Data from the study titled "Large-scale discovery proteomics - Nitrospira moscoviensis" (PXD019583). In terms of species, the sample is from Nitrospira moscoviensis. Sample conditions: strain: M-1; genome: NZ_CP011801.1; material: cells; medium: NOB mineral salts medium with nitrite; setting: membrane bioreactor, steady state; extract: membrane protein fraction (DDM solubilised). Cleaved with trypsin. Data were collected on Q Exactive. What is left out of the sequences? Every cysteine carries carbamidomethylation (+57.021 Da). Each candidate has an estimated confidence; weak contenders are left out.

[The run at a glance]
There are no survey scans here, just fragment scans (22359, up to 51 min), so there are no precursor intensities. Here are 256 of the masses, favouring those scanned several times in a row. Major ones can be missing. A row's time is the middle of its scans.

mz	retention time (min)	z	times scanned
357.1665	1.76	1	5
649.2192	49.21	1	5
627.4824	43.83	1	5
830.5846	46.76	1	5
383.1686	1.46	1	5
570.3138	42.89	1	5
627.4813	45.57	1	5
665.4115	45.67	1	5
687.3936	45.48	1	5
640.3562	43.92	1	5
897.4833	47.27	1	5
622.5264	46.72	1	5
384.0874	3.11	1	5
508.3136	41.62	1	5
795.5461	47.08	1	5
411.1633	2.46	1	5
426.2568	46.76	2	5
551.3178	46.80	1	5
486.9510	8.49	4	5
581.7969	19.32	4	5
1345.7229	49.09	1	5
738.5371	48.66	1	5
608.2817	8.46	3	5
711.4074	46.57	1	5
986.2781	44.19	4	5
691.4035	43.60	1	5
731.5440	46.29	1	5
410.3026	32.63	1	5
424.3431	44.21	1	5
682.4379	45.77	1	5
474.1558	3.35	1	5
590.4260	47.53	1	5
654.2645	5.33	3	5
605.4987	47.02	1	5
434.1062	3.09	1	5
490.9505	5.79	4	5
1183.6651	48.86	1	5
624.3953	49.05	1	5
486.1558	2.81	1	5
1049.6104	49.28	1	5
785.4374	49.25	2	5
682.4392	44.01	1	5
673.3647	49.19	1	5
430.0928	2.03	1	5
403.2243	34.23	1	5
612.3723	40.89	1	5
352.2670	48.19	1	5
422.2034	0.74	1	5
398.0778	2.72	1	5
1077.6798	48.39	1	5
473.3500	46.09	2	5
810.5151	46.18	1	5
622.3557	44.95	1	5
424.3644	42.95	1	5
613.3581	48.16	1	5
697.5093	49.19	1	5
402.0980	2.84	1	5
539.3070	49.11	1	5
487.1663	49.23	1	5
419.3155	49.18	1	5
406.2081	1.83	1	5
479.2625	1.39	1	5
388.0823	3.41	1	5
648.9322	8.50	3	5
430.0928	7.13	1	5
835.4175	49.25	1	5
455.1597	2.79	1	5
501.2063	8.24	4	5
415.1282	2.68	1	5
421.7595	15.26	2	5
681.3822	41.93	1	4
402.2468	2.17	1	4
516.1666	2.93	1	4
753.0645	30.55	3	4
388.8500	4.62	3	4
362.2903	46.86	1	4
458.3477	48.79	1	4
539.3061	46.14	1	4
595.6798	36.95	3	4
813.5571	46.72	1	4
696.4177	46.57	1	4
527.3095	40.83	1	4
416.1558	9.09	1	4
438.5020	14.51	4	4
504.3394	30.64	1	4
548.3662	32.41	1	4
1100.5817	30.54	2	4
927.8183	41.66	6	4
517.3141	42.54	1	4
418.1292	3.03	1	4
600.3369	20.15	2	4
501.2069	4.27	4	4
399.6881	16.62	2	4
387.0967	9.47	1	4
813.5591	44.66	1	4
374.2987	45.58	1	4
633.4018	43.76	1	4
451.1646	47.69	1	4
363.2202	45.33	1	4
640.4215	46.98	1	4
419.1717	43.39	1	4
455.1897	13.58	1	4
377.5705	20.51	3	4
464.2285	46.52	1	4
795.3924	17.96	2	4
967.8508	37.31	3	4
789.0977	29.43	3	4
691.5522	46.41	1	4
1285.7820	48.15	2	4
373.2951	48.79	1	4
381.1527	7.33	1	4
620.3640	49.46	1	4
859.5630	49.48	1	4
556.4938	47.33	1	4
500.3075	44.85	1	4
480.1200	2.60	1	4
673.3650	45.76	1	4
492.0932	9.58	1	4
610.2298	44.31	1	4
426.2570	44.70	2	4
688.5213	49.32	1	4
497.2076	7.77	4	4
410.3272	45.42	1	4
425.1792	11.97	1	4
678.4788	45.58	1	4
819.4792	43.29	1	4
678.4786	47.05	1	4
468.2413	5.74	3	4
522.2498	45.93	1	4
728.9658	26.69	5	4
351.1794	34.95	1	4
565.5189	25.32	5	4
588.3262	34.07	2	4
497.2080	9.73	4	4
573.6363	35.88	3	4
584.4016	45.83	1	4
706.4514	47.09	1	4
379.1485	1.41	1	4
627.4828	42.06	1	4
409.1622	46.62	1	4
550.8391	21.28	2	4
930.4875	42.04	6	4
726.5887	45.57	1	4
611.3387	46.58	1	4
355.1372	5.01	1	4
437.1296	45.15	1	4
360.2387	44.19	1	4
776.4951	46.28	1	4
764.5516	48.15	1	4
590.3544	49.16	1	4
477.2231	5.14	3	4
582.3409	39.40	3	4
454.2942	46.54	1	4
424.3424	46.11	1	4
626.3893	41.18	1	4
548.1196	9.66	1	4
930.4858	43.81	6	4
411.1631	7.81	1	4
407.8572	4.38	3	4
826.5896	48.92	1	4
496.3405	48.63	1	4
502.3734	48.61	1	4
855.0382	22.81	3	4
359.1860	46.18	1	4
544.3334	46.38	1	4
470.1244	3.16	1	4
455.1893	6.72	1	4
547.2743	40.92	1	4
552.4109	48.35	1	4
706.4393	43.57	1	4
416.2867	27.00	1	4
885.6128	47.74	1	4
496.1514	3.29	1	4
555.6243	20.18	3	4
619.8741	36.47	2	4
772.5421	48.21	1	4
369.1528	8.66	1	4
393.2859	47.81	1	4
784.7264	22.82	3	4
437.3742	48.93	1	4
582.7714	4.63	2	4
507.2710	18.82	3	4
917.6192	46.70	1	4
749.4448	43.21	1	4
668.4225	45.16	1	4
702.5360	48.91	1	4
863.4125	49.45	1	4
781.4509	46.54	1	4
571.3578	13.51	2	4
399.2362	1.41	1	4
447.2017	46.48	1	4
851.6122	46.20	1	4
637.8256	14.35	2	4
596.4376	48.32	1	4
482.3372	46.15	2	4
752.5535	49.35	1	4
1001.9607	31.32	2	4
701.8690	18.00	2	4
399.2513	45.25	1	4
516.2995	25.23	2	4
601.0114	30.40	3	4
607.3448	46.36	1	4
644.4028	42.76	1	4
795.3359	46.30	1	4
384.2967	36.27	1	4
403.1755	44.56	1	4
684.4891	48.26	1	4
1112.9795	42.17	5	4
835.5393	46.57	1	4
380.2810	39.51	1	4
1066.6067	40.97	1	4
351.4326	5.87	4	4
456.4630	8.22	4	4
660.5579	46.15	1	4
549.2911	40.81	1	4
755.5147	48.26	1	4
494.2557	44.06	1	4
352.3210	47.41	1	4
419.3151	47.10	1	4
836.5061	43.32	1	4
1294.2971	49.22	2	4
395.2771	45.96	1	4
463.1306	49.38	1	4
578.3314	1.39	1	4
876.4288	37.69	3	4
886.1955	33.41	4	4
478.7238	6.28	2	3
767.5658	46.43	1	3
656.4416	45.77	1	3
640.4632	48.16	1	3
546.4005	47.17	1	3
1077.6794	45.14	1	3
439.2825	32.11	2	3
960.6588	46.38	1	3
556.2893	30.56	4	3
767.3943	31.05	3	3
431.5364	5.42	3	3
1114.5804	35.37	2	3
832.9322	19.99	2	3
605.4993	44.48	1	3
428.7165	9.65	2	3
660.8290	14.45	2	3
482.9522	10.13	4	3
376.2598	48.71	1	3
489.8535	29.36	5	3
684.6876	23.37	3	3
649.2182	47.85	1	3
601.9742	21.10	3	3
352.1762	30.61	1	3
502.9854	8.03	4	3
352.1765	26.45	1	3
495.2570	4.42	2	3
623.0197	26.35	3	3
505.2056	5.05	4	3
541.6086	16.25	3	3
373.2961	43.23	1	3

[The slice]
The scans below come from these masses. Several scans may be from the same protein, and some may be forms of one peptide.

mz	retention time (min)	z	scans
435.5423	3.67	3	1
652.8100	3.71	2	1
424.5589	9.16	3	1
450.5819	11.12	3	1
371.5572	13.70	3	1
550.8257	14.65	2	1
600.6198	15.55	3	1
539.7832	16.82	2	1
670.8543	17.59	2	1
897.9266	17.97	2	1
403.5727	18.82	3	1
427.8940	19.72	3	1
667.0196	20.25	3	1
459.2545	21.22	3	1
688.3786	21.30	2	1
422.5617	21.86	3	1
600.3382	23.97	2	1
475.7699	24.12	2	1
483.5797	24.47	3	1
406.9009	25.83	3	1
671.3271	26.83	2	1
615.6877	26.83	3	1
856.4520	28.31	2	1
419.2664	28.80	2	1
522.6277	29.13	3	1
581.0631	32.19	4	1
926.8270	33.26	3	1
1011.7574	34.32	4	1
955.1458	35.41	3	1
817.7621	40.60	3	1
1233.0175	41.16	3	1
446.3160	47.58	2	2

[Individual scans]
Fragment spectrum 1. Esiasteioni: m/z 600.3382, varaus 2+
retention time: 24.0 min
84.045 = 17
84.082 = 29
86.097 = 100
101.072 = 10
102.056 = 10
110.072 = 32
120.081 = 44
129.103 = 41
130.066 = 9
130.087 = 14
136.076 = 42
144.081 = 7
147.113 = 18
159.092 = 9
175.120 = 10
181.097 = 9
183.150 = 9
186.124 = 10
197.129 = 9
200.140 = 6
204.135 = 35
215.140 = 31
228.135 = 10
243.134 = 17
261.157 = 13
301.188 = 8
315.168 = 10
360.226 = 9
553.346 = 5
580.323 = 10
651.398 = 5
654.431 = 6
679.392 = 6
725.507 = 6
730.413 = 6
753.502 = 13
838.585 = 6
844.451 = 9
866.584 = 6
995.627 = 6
Assignment: ELINLQEVGGK (high)
Peak labels: 84.045: imm(E-18); 84.082: imm(K-17); 86.097: imm(L/I); 101.072: imm(Q); 102.056: a1; 129.103: y1-18; 130.087: y1-17; 147.113: y1; 186.124: y2-18; 200.140: int(IN-28); 204.135: y2; 215.140: a2; 228.135: int(IN); 243.134: b2; 261.157: y3; 360.226: y4; 730.413: y7; 844.451: y8
Likely also present: IRITIGVLEGK, 2+, precursor 599.88. Ions: 654.431: b6; 753.502: b7; 866.584: b8; 995.627: b9

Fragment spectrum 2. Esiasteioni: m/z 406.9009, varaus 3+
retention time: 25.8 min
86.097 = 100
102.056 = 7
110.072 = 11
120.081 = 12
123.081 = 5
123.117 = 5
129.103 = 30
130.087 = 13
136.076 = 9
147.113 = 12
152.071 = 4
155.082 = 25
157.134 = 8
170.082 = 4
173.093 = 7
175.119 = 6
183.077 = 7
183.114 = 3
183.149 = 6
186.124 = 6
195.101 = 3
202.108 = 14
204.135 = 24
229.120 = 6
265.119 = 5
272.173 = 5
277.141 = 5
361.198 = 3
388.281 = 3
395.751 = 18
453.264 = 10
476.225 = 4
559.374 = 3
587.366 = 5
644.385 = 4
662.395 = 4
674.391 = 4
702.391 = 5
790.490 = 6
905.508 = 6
Assignment: EALDGFRLLGK (fairly high)
Peak labels: 86.097: imm(L/I); 102.056: a1; 120.081: imm(F); 129.103: y1-18; 130.087: y1-17; 147.113: y1; 173.093: a2; 183.077: b2-18; 186.124: y2-18; 204.135: y2; 229.120: int(LD); 361.198: int(GFR); 395.751: y7^2; 453.264: y8^2; 476.225: int(DGFR); 790.490: y7

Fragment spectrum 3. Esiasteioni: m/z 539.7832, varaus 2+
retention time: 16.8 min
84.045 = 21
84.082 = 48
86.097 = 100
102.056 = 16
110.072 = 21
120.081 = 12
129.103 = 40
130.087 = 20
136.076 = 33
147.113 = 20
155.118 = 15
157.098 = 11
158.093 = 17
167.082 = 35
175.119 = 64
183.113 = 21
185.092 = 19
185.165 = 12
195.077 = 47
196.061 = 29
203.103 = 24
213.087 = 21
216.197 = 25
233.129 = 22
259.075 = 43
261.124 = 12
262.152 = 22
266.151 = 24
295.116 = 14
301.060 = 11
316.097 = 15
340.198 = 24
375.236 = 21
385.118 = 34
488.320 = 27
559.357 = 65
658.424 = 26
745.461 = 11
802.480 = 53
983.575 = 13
Assignment: EM[+15.9949]GSVALLSR (high)
Peak labels: 84.045: imm(E-18); 86.097: imm(L/I); 102.056: a1; 158.093: y1-17; 175.119: y1; 213.087: b2-64; 259.075: b2-18; 262.152: y2; 316.097: b3-18; 375.236: y3; 488.320: y4; 559.357: y5; 658.424: y6; 745.461: y7; 802.480: y8

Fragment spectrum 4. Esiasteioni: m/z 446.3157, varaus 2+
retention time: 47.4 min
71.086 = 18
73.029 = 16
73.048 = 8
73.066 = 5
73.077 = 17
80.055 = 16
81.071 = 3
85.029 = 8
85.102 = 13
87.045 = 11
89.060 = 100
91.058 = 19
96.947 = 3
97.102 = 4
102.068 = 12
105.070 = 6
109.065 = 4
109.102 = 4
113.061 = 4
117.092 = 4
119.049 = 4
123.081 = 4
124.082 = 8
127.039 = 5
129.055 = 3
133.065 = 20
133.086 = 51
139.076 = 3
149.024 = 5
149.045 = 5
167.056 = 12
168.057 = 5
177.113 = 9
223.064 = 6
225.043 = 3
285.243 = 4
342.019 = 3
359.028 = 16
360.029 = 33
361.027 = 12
Assignment: unidentified

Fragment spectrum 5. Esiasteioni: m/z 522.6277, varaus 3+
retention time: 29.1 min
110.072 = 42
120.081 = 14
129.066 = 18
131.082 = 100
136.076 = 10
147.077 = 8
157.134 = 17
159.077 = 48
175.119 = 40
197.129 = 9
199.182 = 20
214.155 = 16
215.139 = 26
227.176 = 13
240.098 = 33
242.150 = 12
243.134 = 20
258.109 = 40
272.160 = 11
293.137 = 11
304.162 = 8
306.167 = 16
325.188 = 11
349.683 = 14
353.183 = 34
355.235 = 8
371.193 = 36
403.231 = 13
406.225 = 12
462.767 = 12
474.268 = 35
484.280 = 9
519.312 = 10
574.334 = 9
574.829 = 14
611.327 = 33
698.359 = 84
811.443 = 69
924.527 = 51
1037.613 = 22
Assignment: SAIEQLLLSHAVER (high)
Peak labels: 110.072: imm(H); 131.082: a2; 159.077: b2; 175.119: y1; 199.182: int(LL-28); 214.155: int(QL-28); 215.139: int(IE-28); 227.176: int(LL); 240.098: int(EQ-18); 242.150: int(QL); 243.134: int(IE); 258.109: int(EQ); 272.160: b3; 304.162: y2; 306.167: y5^2; 349.683: y6^2; 353.183: int(IEQ-18); 355.235: int(QLL); 371.193: int(IEQ); 403.231: y3; 406.225: y7^2; 462.767: y8^2; 474.268: y4; 484.280: int(IEQL); 519.312: y9^2; 574.334: y10-18^2; 574.829: y10-17^2; 611.327: y5; 698.359: y6; 811.443: y7; 924.527: y8; 1037.613: y9

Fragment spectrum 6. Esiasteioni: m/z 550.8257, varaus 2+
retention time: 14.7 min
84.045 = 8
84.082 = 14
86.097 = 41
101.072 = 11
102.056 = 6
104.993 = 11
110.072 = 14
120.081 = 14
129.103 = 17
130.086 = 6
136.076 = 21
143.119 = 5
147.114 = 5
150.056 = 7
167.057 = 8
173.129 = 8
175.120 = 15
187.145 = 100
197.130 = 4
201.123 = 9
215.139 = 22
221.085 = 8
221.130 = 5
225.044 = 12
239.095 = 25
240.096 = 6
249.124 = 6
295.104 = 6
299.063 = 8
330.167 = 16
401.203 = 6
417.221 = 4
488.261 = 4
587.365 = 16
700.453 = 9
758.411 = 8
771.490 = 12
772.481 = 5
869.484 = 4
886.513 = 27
Assignment: TLDALNAVRK (high)
Peak labels: 84.082: imm(K-17); 86.097: imm(L/I); 129.103: y1-18; 130.086: y1-17; 147.114: y1; 187.145: a2; 197.130: b2-18; 215.139: b2; 330.167: b3; 401.203: b4; 587.365: y5; 700.453: y6; 771.490: y7; 869.484: y8-17; 886.513: y8

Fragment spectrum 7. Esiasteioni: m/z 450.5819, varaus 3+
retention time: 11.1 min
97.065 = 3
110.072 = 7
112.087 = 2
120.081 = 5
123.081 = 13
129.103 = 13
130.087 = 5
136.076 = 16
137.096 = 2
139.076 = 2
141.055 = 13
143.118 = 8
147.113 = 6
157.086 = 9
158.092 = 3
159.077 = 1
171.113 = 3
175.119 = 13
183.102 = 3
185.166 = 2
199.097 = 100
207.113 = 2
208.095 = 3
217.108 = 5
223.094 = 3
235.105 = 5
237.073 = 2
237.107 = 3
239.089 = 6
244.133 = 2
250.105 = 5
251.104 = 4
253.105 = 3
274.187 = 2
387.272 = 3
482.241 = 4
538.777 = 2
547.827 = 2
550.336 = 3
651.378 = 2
Assignment: RRGEEATYLVR (high)
Peak labels: 112.087: imm(R-17); 136.076: imm(Y); 158.092: y1-17; 175.119: y1; 274.187: y2; 387.272: y3; 482.241: b8^2; 538.777: b9^2; 550.336: y4; 651.378: y5

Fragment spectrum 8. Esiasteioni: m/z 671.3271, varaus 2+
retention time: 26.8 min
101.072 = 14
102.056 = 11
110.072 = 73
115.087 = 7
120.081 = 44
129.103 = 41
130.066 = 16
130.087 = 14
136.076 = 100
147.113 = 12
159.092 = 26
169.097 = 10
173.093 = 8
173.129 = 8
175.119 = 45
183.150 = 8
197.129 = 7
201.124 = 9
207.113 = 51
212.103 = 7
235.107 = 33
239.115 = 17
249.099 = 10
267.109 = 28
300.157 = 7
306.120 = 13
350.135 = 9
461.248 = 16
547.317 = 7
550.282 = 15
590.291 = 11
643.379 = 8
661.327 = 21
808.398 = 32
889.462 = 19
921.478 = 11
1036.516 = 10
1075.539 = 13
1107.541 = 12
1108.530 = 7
Assignment: AYADLFAEASQR (high)
Peak labels: 101.072: imm(Q); 102.056: imm(E); 120.081: imm(F); 136.076: imm(Y); 175.119: y1; 207.113: a2; 235.107: b2; 300.157: int(ADL); 350.135: int(YAD); 461.248: y4; 590.291: y5; 661.327: y6; 808.398: y7; 921.478: y8; 1036.516: y9; 1107.541: y10

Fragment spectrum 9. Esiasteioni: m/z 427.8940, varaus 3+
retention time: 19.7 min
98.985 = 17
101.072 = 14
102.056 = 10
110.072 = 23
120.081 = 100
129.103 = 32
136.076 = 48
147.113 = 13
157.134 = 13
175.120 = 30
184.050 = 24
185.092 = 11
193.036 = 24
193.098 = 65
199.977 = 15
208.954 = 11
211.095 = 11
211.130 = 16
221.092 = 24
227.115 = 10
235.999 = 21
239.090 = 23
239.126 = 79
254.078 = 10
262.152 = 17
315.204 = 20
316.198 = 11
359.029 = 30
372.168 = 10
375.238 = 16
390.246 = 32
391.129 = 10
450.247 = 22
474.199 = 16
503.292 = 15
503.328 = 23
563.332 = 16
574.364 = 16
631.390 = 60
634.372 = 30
Assignment: M[+15.9949]EGGFLGALSRK (high)
Peak labels: 102.056: imm(E); 120.081: imm(F); 129.103: y1-18; 147.113: y1; 316.198: y6^2; 390.246: y3; 391.129: b4; 474.199: b5-64; 503.292: y10^2; 503.328: y4; 574.364: y5; 631.390: y6

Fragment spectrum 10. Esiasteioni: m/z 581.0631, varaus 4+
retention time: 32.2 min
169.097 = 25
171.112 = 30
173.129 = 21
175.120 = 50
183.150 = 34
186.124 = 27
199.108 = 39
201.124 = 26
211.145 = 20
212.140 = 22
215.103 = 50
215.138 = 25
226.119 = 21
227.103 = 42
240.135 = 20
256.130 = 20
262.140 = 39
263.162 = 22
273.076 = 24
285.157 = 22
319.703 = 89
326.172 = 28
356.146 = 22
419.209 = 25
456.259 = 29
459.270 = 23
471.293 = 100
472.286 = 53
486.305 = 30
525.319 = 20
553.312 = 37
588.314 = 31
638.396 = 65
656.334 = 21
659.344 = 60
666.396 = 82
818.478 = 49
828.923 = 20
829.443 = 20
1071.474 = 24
Assignment: LGREPLPEEIAERMDLPLDK (fairly high)
Peak labels: 171.112: b2; 262.140: y2; 456.259: b4; 525.319: a5; 553.312: b5; 659.344: b12-17^2; 666.396: b6

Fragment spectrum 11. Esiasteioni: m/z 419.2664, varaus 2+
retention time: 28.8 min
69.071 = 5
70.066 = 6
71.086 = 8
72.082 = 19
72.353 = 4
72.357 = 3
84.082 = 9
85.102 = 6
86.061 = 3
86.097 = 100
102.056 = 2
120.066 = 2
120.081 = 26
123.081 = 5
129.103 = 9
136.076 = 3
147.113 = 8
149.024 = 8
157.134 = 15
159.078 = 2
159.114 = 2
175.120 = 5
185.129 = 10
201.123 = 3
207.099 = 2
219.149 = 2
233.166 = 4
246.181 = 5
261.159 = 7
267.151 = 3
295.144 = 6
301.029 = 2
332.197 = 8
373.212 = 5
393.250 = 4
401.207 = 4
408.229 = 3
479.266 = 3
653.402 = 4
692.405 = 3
Assignment: no confident match

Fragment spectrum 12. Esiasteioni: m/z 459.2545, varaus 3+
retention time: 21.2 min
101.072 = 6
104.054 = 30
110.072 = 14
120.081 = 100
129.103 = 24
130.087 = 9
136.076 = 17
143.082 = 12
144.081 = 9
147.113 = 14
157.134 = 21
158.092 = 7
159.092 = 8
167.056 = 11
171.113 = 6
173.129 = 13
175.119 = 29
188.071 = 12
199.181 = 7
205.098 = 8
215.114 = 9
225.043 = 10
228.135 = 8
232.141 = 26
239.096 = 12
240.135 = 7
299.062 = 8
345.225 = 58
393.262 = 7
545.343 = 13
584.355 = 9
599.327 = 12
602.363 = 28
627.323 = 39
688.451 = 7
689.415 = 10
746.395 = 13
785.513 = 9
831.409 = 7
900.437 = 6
Assignment: AIRDGGGFGSIIGR (fairly high)
Peak labels: 120.081: imm(F); 157.134: a2; 158.092: y1-17; 171.113: int(IG); 175.119: y1; 205.098: int(GF); 215.114: y2-17; 232.141: y2; 345.225: y3; 545.343: y5; 584.355: y6-18; 599.327: a7; 602.363: y6; 627.323: b7; 831.409: b9; 900.437: b10-18

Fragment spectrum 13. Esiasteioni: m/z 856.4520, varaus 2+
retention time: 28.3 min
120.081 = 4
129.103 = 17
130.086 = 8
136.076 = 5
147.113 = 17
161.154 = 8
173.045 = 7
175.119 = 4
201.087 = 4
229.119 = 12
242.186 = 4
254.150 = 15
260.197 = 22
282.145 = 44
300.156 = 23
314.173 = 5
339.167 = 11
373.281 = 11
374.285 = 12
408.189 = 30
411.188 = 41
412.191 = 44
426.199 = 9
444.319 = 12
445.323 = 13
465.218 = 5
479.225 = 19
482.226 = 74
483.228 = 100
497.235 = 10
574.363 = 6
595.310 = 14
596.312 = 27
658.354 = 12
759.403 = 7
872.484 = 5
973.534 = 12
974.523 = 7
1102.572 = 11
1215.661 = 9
Assignment: [-17.0265]-QINSALETLTPREEK (high)
Peak labels: 129.103: y1-18; 130.086: y1-17; 147.113: y1; 314.173: int(ALE); 339.167: b3; 408.189: b4-18; 426.199: b4; 479.225: b5-18; 497.235: b5; 658.354: y5; 759.403: y6; 872.484: y7; 973.534: y8; 1102.572: y9; 1215.661: y10

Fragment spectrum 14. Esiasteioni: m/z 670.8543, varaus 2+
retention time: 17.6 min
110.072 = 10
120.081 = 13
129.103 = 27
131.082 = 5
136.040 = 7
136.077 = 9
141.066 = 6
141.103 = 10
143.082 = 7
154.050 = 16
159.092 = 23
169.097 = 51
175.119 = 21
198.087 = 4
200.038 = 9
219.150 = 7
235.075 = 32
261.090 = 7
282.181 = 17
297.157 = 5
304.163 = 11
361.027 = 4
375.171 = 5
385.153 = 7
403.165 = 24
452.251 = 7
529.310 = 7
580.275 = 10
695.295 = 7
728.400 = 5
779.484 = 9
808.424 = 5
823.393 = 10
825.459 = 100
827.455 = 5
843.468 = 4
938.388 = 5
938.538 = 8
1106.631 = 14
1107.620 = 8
Assignment: SM[+15.9949]PALPGAAPAVSR (fairly high)
Peak labels: 141.103: int(PA-28); 143.082: int(AA); 169.097: int(PA); 175.119: y1; 235.075: b2; 282.181: int(PAL); 297.157: int(PGAA); 375.171: a4; 385.153: b4-18; 403.165: b4; 452.251: b5-64; 529.310: y5; 728.400: y8; 808.424: y9-17; 825.459: y9; 938.538: y10; 1106.631: y12

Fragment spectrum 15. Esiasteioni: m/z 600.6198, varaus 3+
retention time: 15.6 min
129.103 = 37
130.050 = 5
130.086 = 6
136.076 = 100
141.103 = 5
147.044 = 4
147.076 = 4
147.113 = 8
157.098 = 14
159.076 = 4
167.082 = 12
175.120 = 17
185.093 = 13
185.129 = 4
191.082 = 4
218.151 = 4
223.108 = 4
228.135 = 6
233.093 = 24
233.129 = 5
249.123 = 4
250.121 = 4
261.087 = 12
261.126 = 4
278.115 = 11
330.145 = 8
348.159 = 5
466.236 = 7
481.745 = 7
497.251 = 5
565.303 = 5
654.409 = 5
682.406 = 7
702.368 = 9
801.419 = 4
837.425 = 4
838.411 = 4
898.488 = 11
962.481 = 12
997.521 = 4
Assignment: no confident match

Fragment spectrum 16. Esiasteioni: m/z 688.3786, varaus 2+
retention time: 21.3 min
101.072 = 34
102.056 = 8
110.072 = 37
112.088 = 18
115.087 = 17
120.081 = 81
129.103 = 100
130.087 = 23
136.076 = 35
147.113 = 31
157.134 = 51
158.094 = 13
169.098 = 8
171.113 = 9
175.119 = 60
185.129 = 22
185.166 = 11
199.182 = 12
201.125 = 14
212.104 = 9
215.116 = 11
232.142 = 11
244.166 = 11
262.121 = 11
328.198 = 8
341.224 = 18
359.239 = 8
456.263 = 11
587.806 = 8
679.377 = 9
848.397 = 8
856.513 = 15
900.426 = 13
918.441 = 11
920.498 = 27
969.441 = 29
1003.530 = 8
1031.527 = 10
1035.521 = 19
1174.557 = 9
Assignment: AIRDGGGFGSIIGR (high)
Peak labels: 112.088: imm(R-17); 120.081: imm(F); 157.134: a2; 158.094: y1-17; 171.113: int(IG); 175.119: y1; 185.129: b2; 201.125: int(SI); 215.116: y2-17; 232.142: y2; 262.121: int(GGF); 328.198: y3-17; 341.224: b3; 456.263: b4; 587.806: y12-17^2; 679.377: prec-18^2; 900.426: b10-18; 918.441: b10; 920.498: y10; 1003.530: a11; 1031.527: b11; 1035.521: y11

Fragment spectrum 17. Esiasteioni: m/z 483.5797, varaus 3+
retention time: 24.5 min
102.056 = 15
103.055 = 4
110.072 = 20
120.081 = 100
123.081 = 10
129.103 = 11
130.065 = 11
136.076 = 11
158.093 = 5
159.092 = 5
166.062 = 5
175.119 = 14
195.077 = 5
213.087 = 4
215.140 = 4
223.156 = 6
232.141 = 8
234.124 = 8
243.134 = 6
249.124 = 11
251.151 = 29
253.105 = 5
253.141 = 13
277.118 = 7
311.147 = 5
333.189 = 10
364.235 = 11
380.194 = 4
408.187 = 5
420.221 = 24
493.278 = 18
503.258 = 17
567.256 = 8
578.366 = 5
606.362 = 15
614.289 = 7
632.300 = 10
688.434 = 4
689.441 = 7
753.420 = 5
Assignment: LHLELFEM[+15.9949]STGR (high)
Peak labels: 102.056: imm(E); 110.072: imm(H); 120.081: imm(F); 158.093: y1-17; 175.119: y1; 215.140: int(LE-28); 223.156: a2; 232.141: y2; 243.134: int(LE); 249.124: int(FE-28); 251.151: b2; 277.118: int(FE); 333.189: y3; 364.235: b3; 380.194: int(HLE); 420.221: y4; 493.278: b4; 503.258: y5-64; 567.256: y5; 578.366: a5; 606.362: b5; 632.300: y6-64

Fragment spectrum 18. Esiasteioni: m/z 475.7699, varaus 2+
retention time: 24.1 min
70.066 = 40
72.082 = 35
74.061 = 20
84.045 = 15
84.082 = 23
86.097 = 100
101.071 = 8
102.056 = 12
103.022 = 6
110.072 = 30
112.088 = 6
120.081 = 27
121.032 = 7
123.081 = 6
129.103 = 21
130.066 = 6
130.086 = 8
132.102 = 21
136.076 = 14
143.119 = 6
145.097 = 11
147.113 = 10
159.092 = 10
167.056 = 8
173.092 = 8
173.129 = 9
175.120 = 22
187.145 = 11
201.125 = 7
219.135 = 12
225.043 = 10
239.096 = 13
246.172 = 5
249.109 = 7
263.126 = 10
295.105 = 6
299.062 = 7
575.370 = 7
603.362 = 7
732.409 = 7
Assignment: LRSFVESL (fairly high)
Peak labels: 72.082: imm(V); 84.045: imm(E-18); 86.097: imm(L/I); 102.056: imm(E); 112.088: imm(R-17); 120.081: imm(F); 132.102: y1; 201.125: y2-18; 219.135: y2; 575.370: a5; 603.362: b5; 732.409: b6

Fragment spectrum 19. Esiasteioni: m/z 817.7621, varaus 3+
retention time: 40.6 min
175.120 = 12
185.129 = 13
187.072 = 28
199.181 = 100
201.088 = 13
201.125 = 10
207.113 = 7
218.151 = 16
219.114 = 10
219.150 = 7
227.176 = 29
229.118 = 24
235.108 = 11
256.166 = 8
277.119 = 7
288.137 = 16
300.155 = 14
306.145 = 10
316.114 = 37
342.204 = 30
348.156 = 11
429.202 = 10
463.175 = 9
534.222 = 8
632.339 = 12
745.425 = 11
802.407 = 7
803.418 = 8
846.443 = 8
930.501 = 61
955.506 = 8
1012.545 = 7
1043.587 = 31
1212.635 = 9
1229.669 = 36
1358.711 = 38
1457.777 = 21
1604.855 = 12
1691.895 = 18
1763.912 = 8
Assignment: ILDAEFASFVEWLGQLREEAK (high)
Peak labels: 187.072: int(DA); 199.181: a2; 201.088: int(AE); 201.125: y2-17; 207.113: int(SF-28); 218.151: y2; 219.114: int(FA); 227.176: b2; 229.118: int(LD); 235.108: int(SF); 277.119: int(EF); 288.137: int(FAS-18); 300.155: int(LDA); 306.145: int(FAS); 316.114: int(DAE); 342.204: b3; 348.156: int(AEF); 429.202: int(LDAE); 632.339: y5; 745.425: y6; 846.443: y14^2; 930.501: y8; 955.506: y16^2; 1043.587: y9; 1212.635: y10-17; 1229.669: y10; 1358.711: y11; 1457.777: y12; 1604.855: y13; 1691.895: y14

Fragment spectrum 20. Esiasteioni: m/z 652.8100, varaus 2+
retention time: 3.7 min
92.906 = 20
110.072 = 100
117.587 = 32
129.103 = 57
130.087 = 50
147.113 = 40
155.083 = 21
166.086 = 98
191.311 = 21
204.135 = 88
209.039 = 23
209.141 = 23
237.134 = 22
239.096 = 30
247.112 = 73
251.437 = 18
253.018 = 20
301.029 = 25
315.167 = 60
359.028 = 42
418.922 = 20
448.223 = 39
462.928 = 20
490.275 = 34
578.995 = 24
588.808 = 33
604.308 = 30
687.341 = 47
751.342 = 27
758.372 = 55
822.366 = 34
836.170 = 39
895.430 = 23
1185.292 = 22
Assignment: VM[+15.9949]VHAM[+15.9949]GTNQGK (high)
Peak labels: 110.072: imm(H); 129.103: y1-18; 130.087: y1-17; 147.113: y1; 204.135: y2; 247.112: b2; 315.167: y3-17; 490.275: b5-64; 604.308: y6; 687.341: y7-64; 751.342: y7

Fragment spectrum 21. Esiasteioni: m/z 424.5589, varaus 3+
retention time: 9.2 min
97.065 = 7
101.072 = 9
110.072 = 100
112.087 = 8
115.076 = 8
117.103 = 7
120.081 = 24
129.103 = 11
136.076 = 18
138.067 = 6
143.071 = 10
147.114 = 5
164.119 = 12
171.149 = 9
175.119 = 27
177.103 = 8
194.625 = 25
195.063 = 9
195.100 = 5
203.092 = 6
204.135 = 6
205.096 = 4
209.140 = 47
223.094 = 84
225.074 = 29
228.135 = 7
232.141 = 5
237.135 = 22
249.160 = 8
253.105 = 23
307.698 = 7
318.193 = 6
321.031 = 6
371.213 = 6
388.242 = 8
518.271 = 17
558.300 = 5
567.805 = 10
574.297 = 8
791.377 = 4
Assignment: HVVQSAFDGRR (fairly high)
Peak labels: 101.072: imm(Q); 110.072: imm(H); 112.087: imm(R-17); 120.081: imm(F); 175.119: y1; 194.625: y3^2; 209.140: a2; 228.135: int(VQ); 237.135: b2; 318.193: b3-18; 371.213: y3-17; 388.242: y3; 518.271: y9^2; 567.805: y10^2; 791.377: y7-17

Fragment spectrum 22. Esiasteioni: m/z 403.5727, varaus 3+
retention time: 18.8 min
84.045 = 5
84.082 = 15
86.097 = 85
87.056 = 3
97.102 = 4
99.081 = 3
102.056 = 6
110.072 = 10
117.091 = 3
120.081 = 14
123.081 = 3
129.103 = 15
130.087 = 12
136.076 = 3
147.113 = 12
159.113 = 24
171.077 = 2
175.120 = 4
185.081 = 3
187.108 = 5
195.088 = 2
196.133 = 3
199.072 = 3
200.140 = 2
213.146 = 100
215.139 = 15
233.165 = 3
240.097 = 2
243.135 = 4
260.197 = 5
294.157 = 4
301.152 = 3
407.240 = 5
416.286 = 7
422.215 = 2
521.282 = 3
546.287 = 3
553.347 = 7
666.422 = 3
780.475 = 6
Assignment: IESVNLHGVLK (high)
Peak labels: 84.045: imm(E-18); 84.082: imm(K-17); 86.097: imm(L/I); 87.056: imm(N); 102.056: imm(E); 110.072: imm(H); 129.103: y1-18; 130.087: y1-17; 147.113: y1; 215.139: a2; 243.135: b2; 260.197: y2; 294.157: int(HGV); 301.152: int(SVN); 407.240: int(LHGV); 416.286: y4; 422.215: int(NLHG); 553.347: y5; 666.422: y6; 780.475: y7

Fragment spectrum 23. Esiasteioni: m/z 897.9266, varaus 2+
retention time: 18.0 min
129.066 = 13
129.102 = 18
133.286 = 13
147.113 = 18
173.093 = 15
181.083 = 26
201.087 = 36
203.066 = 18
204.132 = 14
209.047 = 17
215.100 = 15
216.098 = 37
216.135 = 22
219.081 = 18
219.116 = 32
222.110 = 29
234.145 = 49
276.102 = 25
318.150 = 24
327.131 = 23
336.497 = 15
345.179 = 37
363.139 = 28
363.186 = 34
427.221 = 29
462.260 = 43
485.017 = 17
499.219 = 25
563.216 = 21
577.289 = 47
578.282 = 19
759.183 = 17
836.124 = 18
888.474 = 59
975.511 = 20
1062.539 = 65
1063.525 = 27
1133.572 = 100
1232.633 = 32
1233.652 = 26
Assignment: AESGAM[+15.9949]VASSPTIDVESK (high)
Peak labels: 129.066: int(GA); 129.102: y1-18; 147.113: y1; 173.093: a2; 201.087: b2; 216.098: int(SGA); 216.135: y2-18; 219.081: int(AM[+15.9949]); 234.145: y2; 276.102: int(GAM[+15.9949]); 318.150: int(AM[+15.9949]V); 327.131: b4-18; 345.179: y3-18; 363.186: y3; 427.221: int(PTID); 462.260: y4; 499.219: b6-64; 563.216: b6; 577.289: y5; 888.474: y8; 975.511: y9; 1062.539: y10; 1133.572: y11; 1232.633: y12

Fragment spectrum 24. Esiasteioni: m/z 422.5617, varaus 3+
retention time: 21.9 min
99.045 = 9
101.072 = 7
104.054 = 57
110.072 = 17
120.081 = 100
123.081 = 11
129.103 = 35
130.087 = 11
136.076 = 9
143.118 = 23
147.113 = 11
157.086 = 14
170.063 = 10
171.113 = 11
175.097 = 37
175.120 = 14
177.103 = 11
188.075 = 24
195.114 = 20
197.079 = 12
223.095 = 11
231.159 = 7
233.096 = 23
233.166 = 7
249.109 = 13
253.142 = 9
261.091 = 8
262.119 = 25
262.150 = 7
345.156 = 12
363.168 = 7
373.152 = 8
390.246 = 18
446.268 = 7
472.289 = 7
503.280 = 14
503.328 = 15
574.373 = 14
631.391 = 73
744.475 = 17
Relative to scan 9, the neutral mass is about 16.00 Da lighter. Shared peaks include scan 9's y1, y3, y4, y5 and y6.
Assignment: MEGGFLGALSRK (high)
Peak labels: 104.054: imm(M); 120.081: imm(F); 129.103: y1-18; 130.087: y1-17; 143.118: int(LG-28); 147.113: y1; 171.113: int(LG); 233.096: a2; 261.091: b2; 262.119: int(GGF); 390.246: y3; 503.328: y4; 574.373: y5; 631.391: y6; 744.475: y7

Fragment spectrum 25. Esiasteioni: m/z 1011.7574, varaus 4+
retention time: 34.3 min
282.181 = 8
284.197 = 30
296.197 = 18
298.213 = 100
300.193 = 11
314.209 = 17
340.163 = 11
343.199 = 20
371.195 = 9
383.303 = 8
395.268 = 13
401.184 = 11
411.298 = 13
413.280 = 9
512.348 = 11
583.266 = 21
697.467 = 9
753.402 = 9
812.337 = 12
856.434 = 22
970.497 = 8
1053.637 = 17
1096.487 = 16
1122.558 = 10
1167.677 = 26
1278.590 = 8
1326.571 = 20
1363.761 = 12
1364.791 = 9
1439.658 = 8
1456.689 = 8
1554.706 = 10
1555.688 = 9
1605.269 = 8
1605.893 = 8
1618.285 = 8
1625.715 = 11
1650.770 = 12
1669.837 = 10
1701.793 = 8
Assignment: not identified

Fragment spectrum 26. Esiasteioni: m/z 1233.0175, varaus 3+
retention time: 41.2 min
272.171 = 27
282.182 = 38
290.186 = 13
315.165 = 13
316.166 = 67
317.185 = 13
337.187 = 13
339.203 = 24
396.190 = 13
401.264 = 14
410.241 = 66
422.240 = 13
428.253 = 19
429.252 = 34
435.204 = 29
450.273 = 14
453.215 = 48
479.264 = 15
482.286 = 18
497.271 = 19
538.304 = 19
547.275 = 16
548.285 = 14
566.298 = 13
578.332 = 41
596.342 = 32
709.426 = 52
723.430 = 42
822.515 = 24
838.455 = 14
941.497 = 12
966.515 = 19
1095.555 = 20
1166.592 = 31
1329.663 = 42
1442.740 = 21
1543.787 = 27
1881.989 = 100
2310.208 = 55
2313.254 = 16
Assignment: TFFGIPAIQSVIIPFALPQLTLYAEQDQLAHVR (fairly high)
Peak labels: 282.182: int(IPA); 315.165: int(QSV); 316.166: int(PFA); 339.203: int(LPQ); 396.190: b3; 410.241: int(PAIQ); 428.253: int(IQSV); 429.252: int(IPFA); 435.204: b4-18; 453.215: b4; 482.286: y4; 497.271: int(PAIQS); 538.304: a5; 548.285: y9^2; 566.298: b5; 596.342: int(PAIQSV); 723.430: y6; 838.455: y7; 941.497: y16^2; 966.515: y8; 1095.555: y9; 1166.592: y10; 1329.663: y11; 1442.740: y12; 1543.787: y13; 1881.989: y16; 2310.208: y20

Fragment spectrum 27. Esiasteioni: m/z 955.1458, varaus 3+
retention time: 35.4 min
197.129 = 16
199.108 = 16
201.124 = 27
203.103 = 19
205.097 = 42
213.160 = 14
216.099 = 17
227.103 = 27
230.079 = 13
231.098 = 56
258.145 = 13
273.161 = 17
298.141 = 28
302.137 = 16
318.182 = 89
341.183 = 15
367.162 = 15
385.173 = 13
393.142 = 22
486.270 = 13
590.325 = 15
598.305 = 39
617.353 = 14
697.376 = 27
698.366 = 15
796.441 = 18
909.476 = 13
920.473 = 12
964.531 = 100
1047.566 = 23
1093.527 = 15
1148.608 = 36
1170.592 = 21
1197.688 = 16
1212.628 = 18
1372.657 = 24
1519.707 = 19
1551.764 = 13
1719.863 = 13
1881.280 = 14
Assignment: GFLLWSVDYPEASSVTM[+15.9949]PAVVASGHAR (fairly high)
Peak labels: 205.097: b2; 216.099: int(ASG); 258.145: int(VAS); 298.141: int(PEA); 302.137: int(SVD); 318.182: b3; 385.173: int(PEAS); 486.270: int(LWSV); 598.305: y6; 617.353: b5; 697.376: y7; 796.441: y8; 964.531: y10; 1047.566: y11-64; 1212.628: y12

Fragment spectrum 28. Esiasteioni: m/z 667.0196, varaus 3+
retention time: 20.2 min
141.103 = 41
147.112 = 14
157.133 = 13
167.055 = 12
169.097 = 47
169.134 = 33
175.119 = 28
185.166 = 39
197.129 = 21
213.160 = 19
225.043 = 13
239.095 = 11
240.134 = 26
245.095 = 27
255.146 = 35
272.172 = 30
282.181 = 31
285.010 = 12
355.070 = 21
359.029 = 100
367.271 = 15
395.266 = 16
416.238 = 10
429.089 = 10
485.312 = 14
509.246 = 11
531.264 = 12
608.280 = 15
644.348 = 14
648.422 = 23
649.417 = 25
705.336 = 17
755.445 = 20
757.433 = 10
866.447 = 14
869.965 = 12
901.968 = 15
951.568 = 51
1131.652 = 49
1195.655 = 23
Assignment: VPAAAEQHPM[+15.9949]PVAAEVLRP (fairly high)
Peak labels: 169.134: a2; 197.129: b2; 240.134: int(PAA); 255.146: y2-17; 272.172: y2; 755.445: y7; 866.447: y16^2; 869.965: y17-64^2; 901.968: y17^2; 951.568: y9; 1131.652: y11-64; 1195.655: y11

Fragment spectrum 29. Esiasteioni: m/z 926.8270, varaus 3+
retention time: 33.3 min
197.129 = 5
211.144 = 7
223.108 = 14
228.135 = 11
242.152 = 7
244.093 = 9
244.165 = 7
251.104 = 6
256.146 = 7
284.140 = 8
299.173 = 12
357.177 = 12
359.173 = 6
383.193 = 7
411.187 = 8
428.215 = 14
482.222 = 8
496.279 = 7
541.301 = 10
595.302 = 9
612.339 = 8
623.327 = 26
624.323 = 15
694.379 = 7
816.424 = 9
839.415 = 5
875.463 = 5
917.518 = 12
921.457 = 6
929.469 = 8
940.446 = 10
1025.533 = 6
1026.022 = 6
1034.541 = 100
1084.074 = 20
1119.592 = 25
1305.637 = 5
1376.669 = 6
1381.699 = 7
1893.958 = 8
Assignment: ALENLAVPLPEGESVRVEVSGLQTDR (fairly high)
Peak labels: 197.129: int(VP); 211.144: int(PL); 228.135: int(NL); 242.152: int(LQ); 244.093: int(EN); 299.173: int(NLA); 357.177: int(LEN); 411.187: b4-17; 428.215: b4; 541.301: b5; 612.339: b6; 694.379: b7-17; 816.424: y15^2; 875.463: y8; 929.469: y17^2; 1025.533: y19-18^2; 1026.022: y19-17^2; 1034.541: y19^2; 1084.074: y20^2; 1119.592: y21^2

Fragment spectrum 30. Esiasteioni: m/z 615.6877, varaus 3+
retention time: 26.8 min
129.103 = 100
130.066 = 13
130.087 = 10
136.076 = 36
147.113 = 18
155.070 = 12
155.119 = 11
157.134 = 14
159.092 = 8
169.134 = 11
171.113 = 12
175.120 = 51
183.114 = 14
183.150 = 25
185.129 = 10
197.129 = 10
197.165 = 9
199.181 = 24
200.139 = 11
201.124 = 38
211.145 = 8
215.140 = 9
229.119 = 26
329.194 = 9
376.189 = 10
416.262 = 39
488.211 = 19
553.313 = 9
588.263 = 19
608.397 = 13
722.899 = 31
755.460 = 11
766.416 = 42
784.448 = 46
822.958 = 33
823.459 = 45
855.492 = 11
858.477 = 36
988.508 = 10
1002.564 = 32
Assignment: KAISPLEAAIRYDLQR selected as M+1 (fairly high)
Peak labels: 136.076: imm(Y); 175.120: y1; 183.114: b2-17; 200.139: b2; 416.262: y3; 553.313: y9^2; 722.899: y12^2; 766.416: y13^2; 822.958: y14^2; 823.459: y14^2 13C; 858.477: y15^2

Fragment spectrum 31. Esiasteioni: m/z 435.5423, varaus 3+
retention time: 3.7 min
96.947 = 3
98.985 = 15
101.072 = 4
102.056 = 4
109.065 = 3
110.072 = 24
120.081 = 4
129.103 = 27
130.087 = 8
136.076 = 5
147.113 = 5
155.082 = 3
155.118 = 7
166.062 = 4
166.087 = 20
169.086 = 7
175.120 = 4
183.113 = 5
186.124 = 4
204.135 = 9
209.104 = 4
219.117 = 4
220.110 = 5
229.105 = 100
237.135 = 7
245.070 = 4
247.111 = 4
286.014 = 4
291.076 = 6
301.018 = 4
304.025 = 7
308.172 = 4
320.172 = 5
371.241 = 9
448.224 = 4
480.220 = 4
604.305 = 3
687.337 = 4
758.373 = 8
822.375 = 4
Same neutral mass as scan 20, at another charge and at about the same time. Shared peaks include that scan's b2, y1, y2 and y6.
Assignment: VM[+15.9949]VHAM[+15.9949]GTNQGK (high)
Peak labels: 101.072: imm(Q); 110.072: imm(H); 129.103: y1-18; 130.087: y1-17; 147.113: y1; 183.113: b2-64; 186.124: y2-18; 204.135: y2; 209.104: int(HA); 219.117: a2; 237.135: int(VH); 247.111: b2; 308.172: int(VHA); 448.224: y9-64^2; 480.220: y9^2; 604.305: y6; 687.337: y7-64; 758.373: y8-64; 822.375: y8

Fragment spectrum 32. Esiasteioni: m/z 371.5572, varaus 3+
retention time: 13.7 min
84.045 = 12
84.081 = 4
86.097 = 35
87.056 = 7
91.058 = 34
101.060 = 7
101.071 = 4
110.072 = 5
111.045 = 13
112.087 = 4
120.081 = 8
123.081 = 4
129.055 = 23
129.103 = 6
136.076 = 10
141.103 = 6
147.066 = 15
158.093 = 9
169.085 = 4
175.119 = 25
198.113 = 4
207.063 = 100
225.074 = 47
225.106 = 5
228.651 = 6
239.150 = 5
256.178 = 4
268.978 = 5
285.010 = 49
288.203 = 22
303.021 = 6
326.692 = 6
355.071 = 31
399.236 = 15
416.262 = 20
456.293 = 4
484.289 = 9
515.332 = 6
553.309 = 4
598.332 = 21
Assignment: VRDLNVQIR (high)
Peak labels: 84.045: imm(Q-17); 86.097: imm(L/I); 87.056: imm(N); 101.071: imm(Q); 112.087: imm(R-17); 120.081: b2-17^2; 158.093: y1-17; 175.119: y1; 239.150: b2-17; 256.178: b2; 288.203: y2; 399.236: y3-17; 416.262: y3; 456.293: a4; 484.289: b4; 515.332: y4; 598.332: b5

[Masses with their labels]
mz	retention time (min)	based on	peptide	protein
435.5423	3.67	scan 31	VM[+15.9949]VHAM[+15.9949]GTNQGK	Uncharacterized protein (A0A0K2GDK2)
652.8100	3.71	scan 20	VM[+15.9949]VHAM[+15.9949]GTNQGK	Uncharacterized protein (A0A0K2GDK2)
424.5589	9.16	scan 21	HVVQSAFDGRR	fbaB
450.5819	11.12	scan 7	RRGEEATYLVR	Uncharacterized protein (A0A0K2GDK2)
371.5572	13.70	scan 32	VRDLNVQIR	rpoD
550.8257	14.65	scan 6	TLDALNAVRK	rpoD
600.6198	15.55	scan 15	unlabelled	-
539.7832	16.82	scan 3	EM[+15.9949]GSVALLSR	rpoD
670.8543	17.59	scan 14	SM[+15.9949]PALPGAAPAVSR	nuoM
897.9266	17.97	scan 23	AESGAM[+15.9949]VASSPTIDVESK	TIGR00266 family protein (A0A0K2GJ25)
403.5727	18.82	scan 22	IESVNLHGVLK	rpoD
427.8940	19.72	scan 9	M[+15.9949]EGGFLGALSRK	TIGR00266 family protein (A0A0K2GJ25)
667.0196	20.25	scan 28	VPAAAEQHPM[+15.9949]PVAAEVLRP	nuoM
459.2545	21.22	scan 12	AIRDGGGFGSIIGR	fbaB
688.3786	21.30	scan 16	AIRDGGGFGSIIGR	fbaB
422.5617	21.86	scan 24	MEGGFLGALSRK	TIGR00266 family protein (A0A0K2GJ25)
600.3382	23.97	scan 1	ELINLQEVGGK	YcfA family protein (A0A0K2GHA0)
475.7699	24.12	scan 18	LRSFVESL	rpoD
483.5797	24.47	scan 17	LHLELFEM[+15.9949]STGR	Uncharacterized protein (A0A0K2GDK2)
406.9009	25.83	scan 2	EALDGFRLLGK	precorrin-2 dehydrogenase (A0A0K2GB39)
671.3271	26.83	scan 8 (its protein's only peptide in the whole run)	AYADLFAEASQR	BioF2-like acetyltransferase domain-containing protein (A0A0K2GFZ2) (rests on one peptide)
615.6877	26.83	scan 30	KAISPLEAAIRYDLQR selected as M+1	rpoD
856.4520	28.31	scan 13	[-17.0265]-QINSALETLTPREEK	rpoD
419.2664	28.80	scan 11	unlabelled	-
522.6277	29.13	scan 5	SAIEQLLLSHAVER	Uncharacterized protein (A0A0K2GDK2)
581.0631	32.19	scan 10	LGREPLPEEIAERMDLPLDK	rpoD
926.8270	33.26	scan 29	ALENLAVPLPEGESVRVEVSGLQTDR	Uncharacterized protein (A0A0K2GDK2)
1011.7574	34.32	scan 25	unlabelled	-
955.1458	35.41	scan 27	GFLLWSVDYPEASSVTM[+15.9949]PAVVASGHAR	precorrin-2 dehydrogenase (A0A0K2GB39)
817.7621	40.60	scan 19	ILDAEFASFVEWLGQLREEAK	precorrin-2 dehydrogenase (A0A0K2GB39)
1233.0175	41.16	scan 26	TFFGIPAIQSVIIPFALPQLTLYAEQDQLAHVR	Uncharacterized protein (A0A0K2GDK2)
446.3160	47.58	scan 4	unlabelled	-

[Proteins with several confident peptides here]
- Scans 2, 19 and 27: 3 peptides of precorrin-2 dehydrogenase (NITMOv2_1745, A0A0K2GB39). These scans cover residues 101-127, 150-170 and 185-195 of its 217 residues.
- Scans 3, 6, 10, 13, 18, 22, 30 and 32: 8 peptides of RNA polymerase sigma factor SigA (rpoD, A0A0K2G9K6). These scans cover residues 113-122, 198-207, 247-257, 264-272, 465-484, 518-548 and 598-605 of its 605 residues.
- Scans 5, 7, 17, 20, 26, 29 and 31: 6 peptides of Uncharacterized protein (NITMOv2_2506, A0A0K2GDK2). These scans cover residues 48-87 and 129-196 of its 230 residues.
- Scans 9, 23 and 24: 2 peptides of TIGR00266 family protein (NITMOv2_4561, A0A0K2GJ25). These scans cover residues 26-55 of its 227 residues.
- Scans 12, 16 and 21: 2 peptides of fructose-bisphosphate aldolase (fbaB, A0A0K2GFX6). These scans cover residues 237-247 and 268-281 of its 307 residues.
- Scans 14 and 28: 2 peptides of NADH-quinone oxidoreductase, membrane subunit M (nuoM, A0A0K2G7P2). These scans cover residues 484-516 of its 516 residues.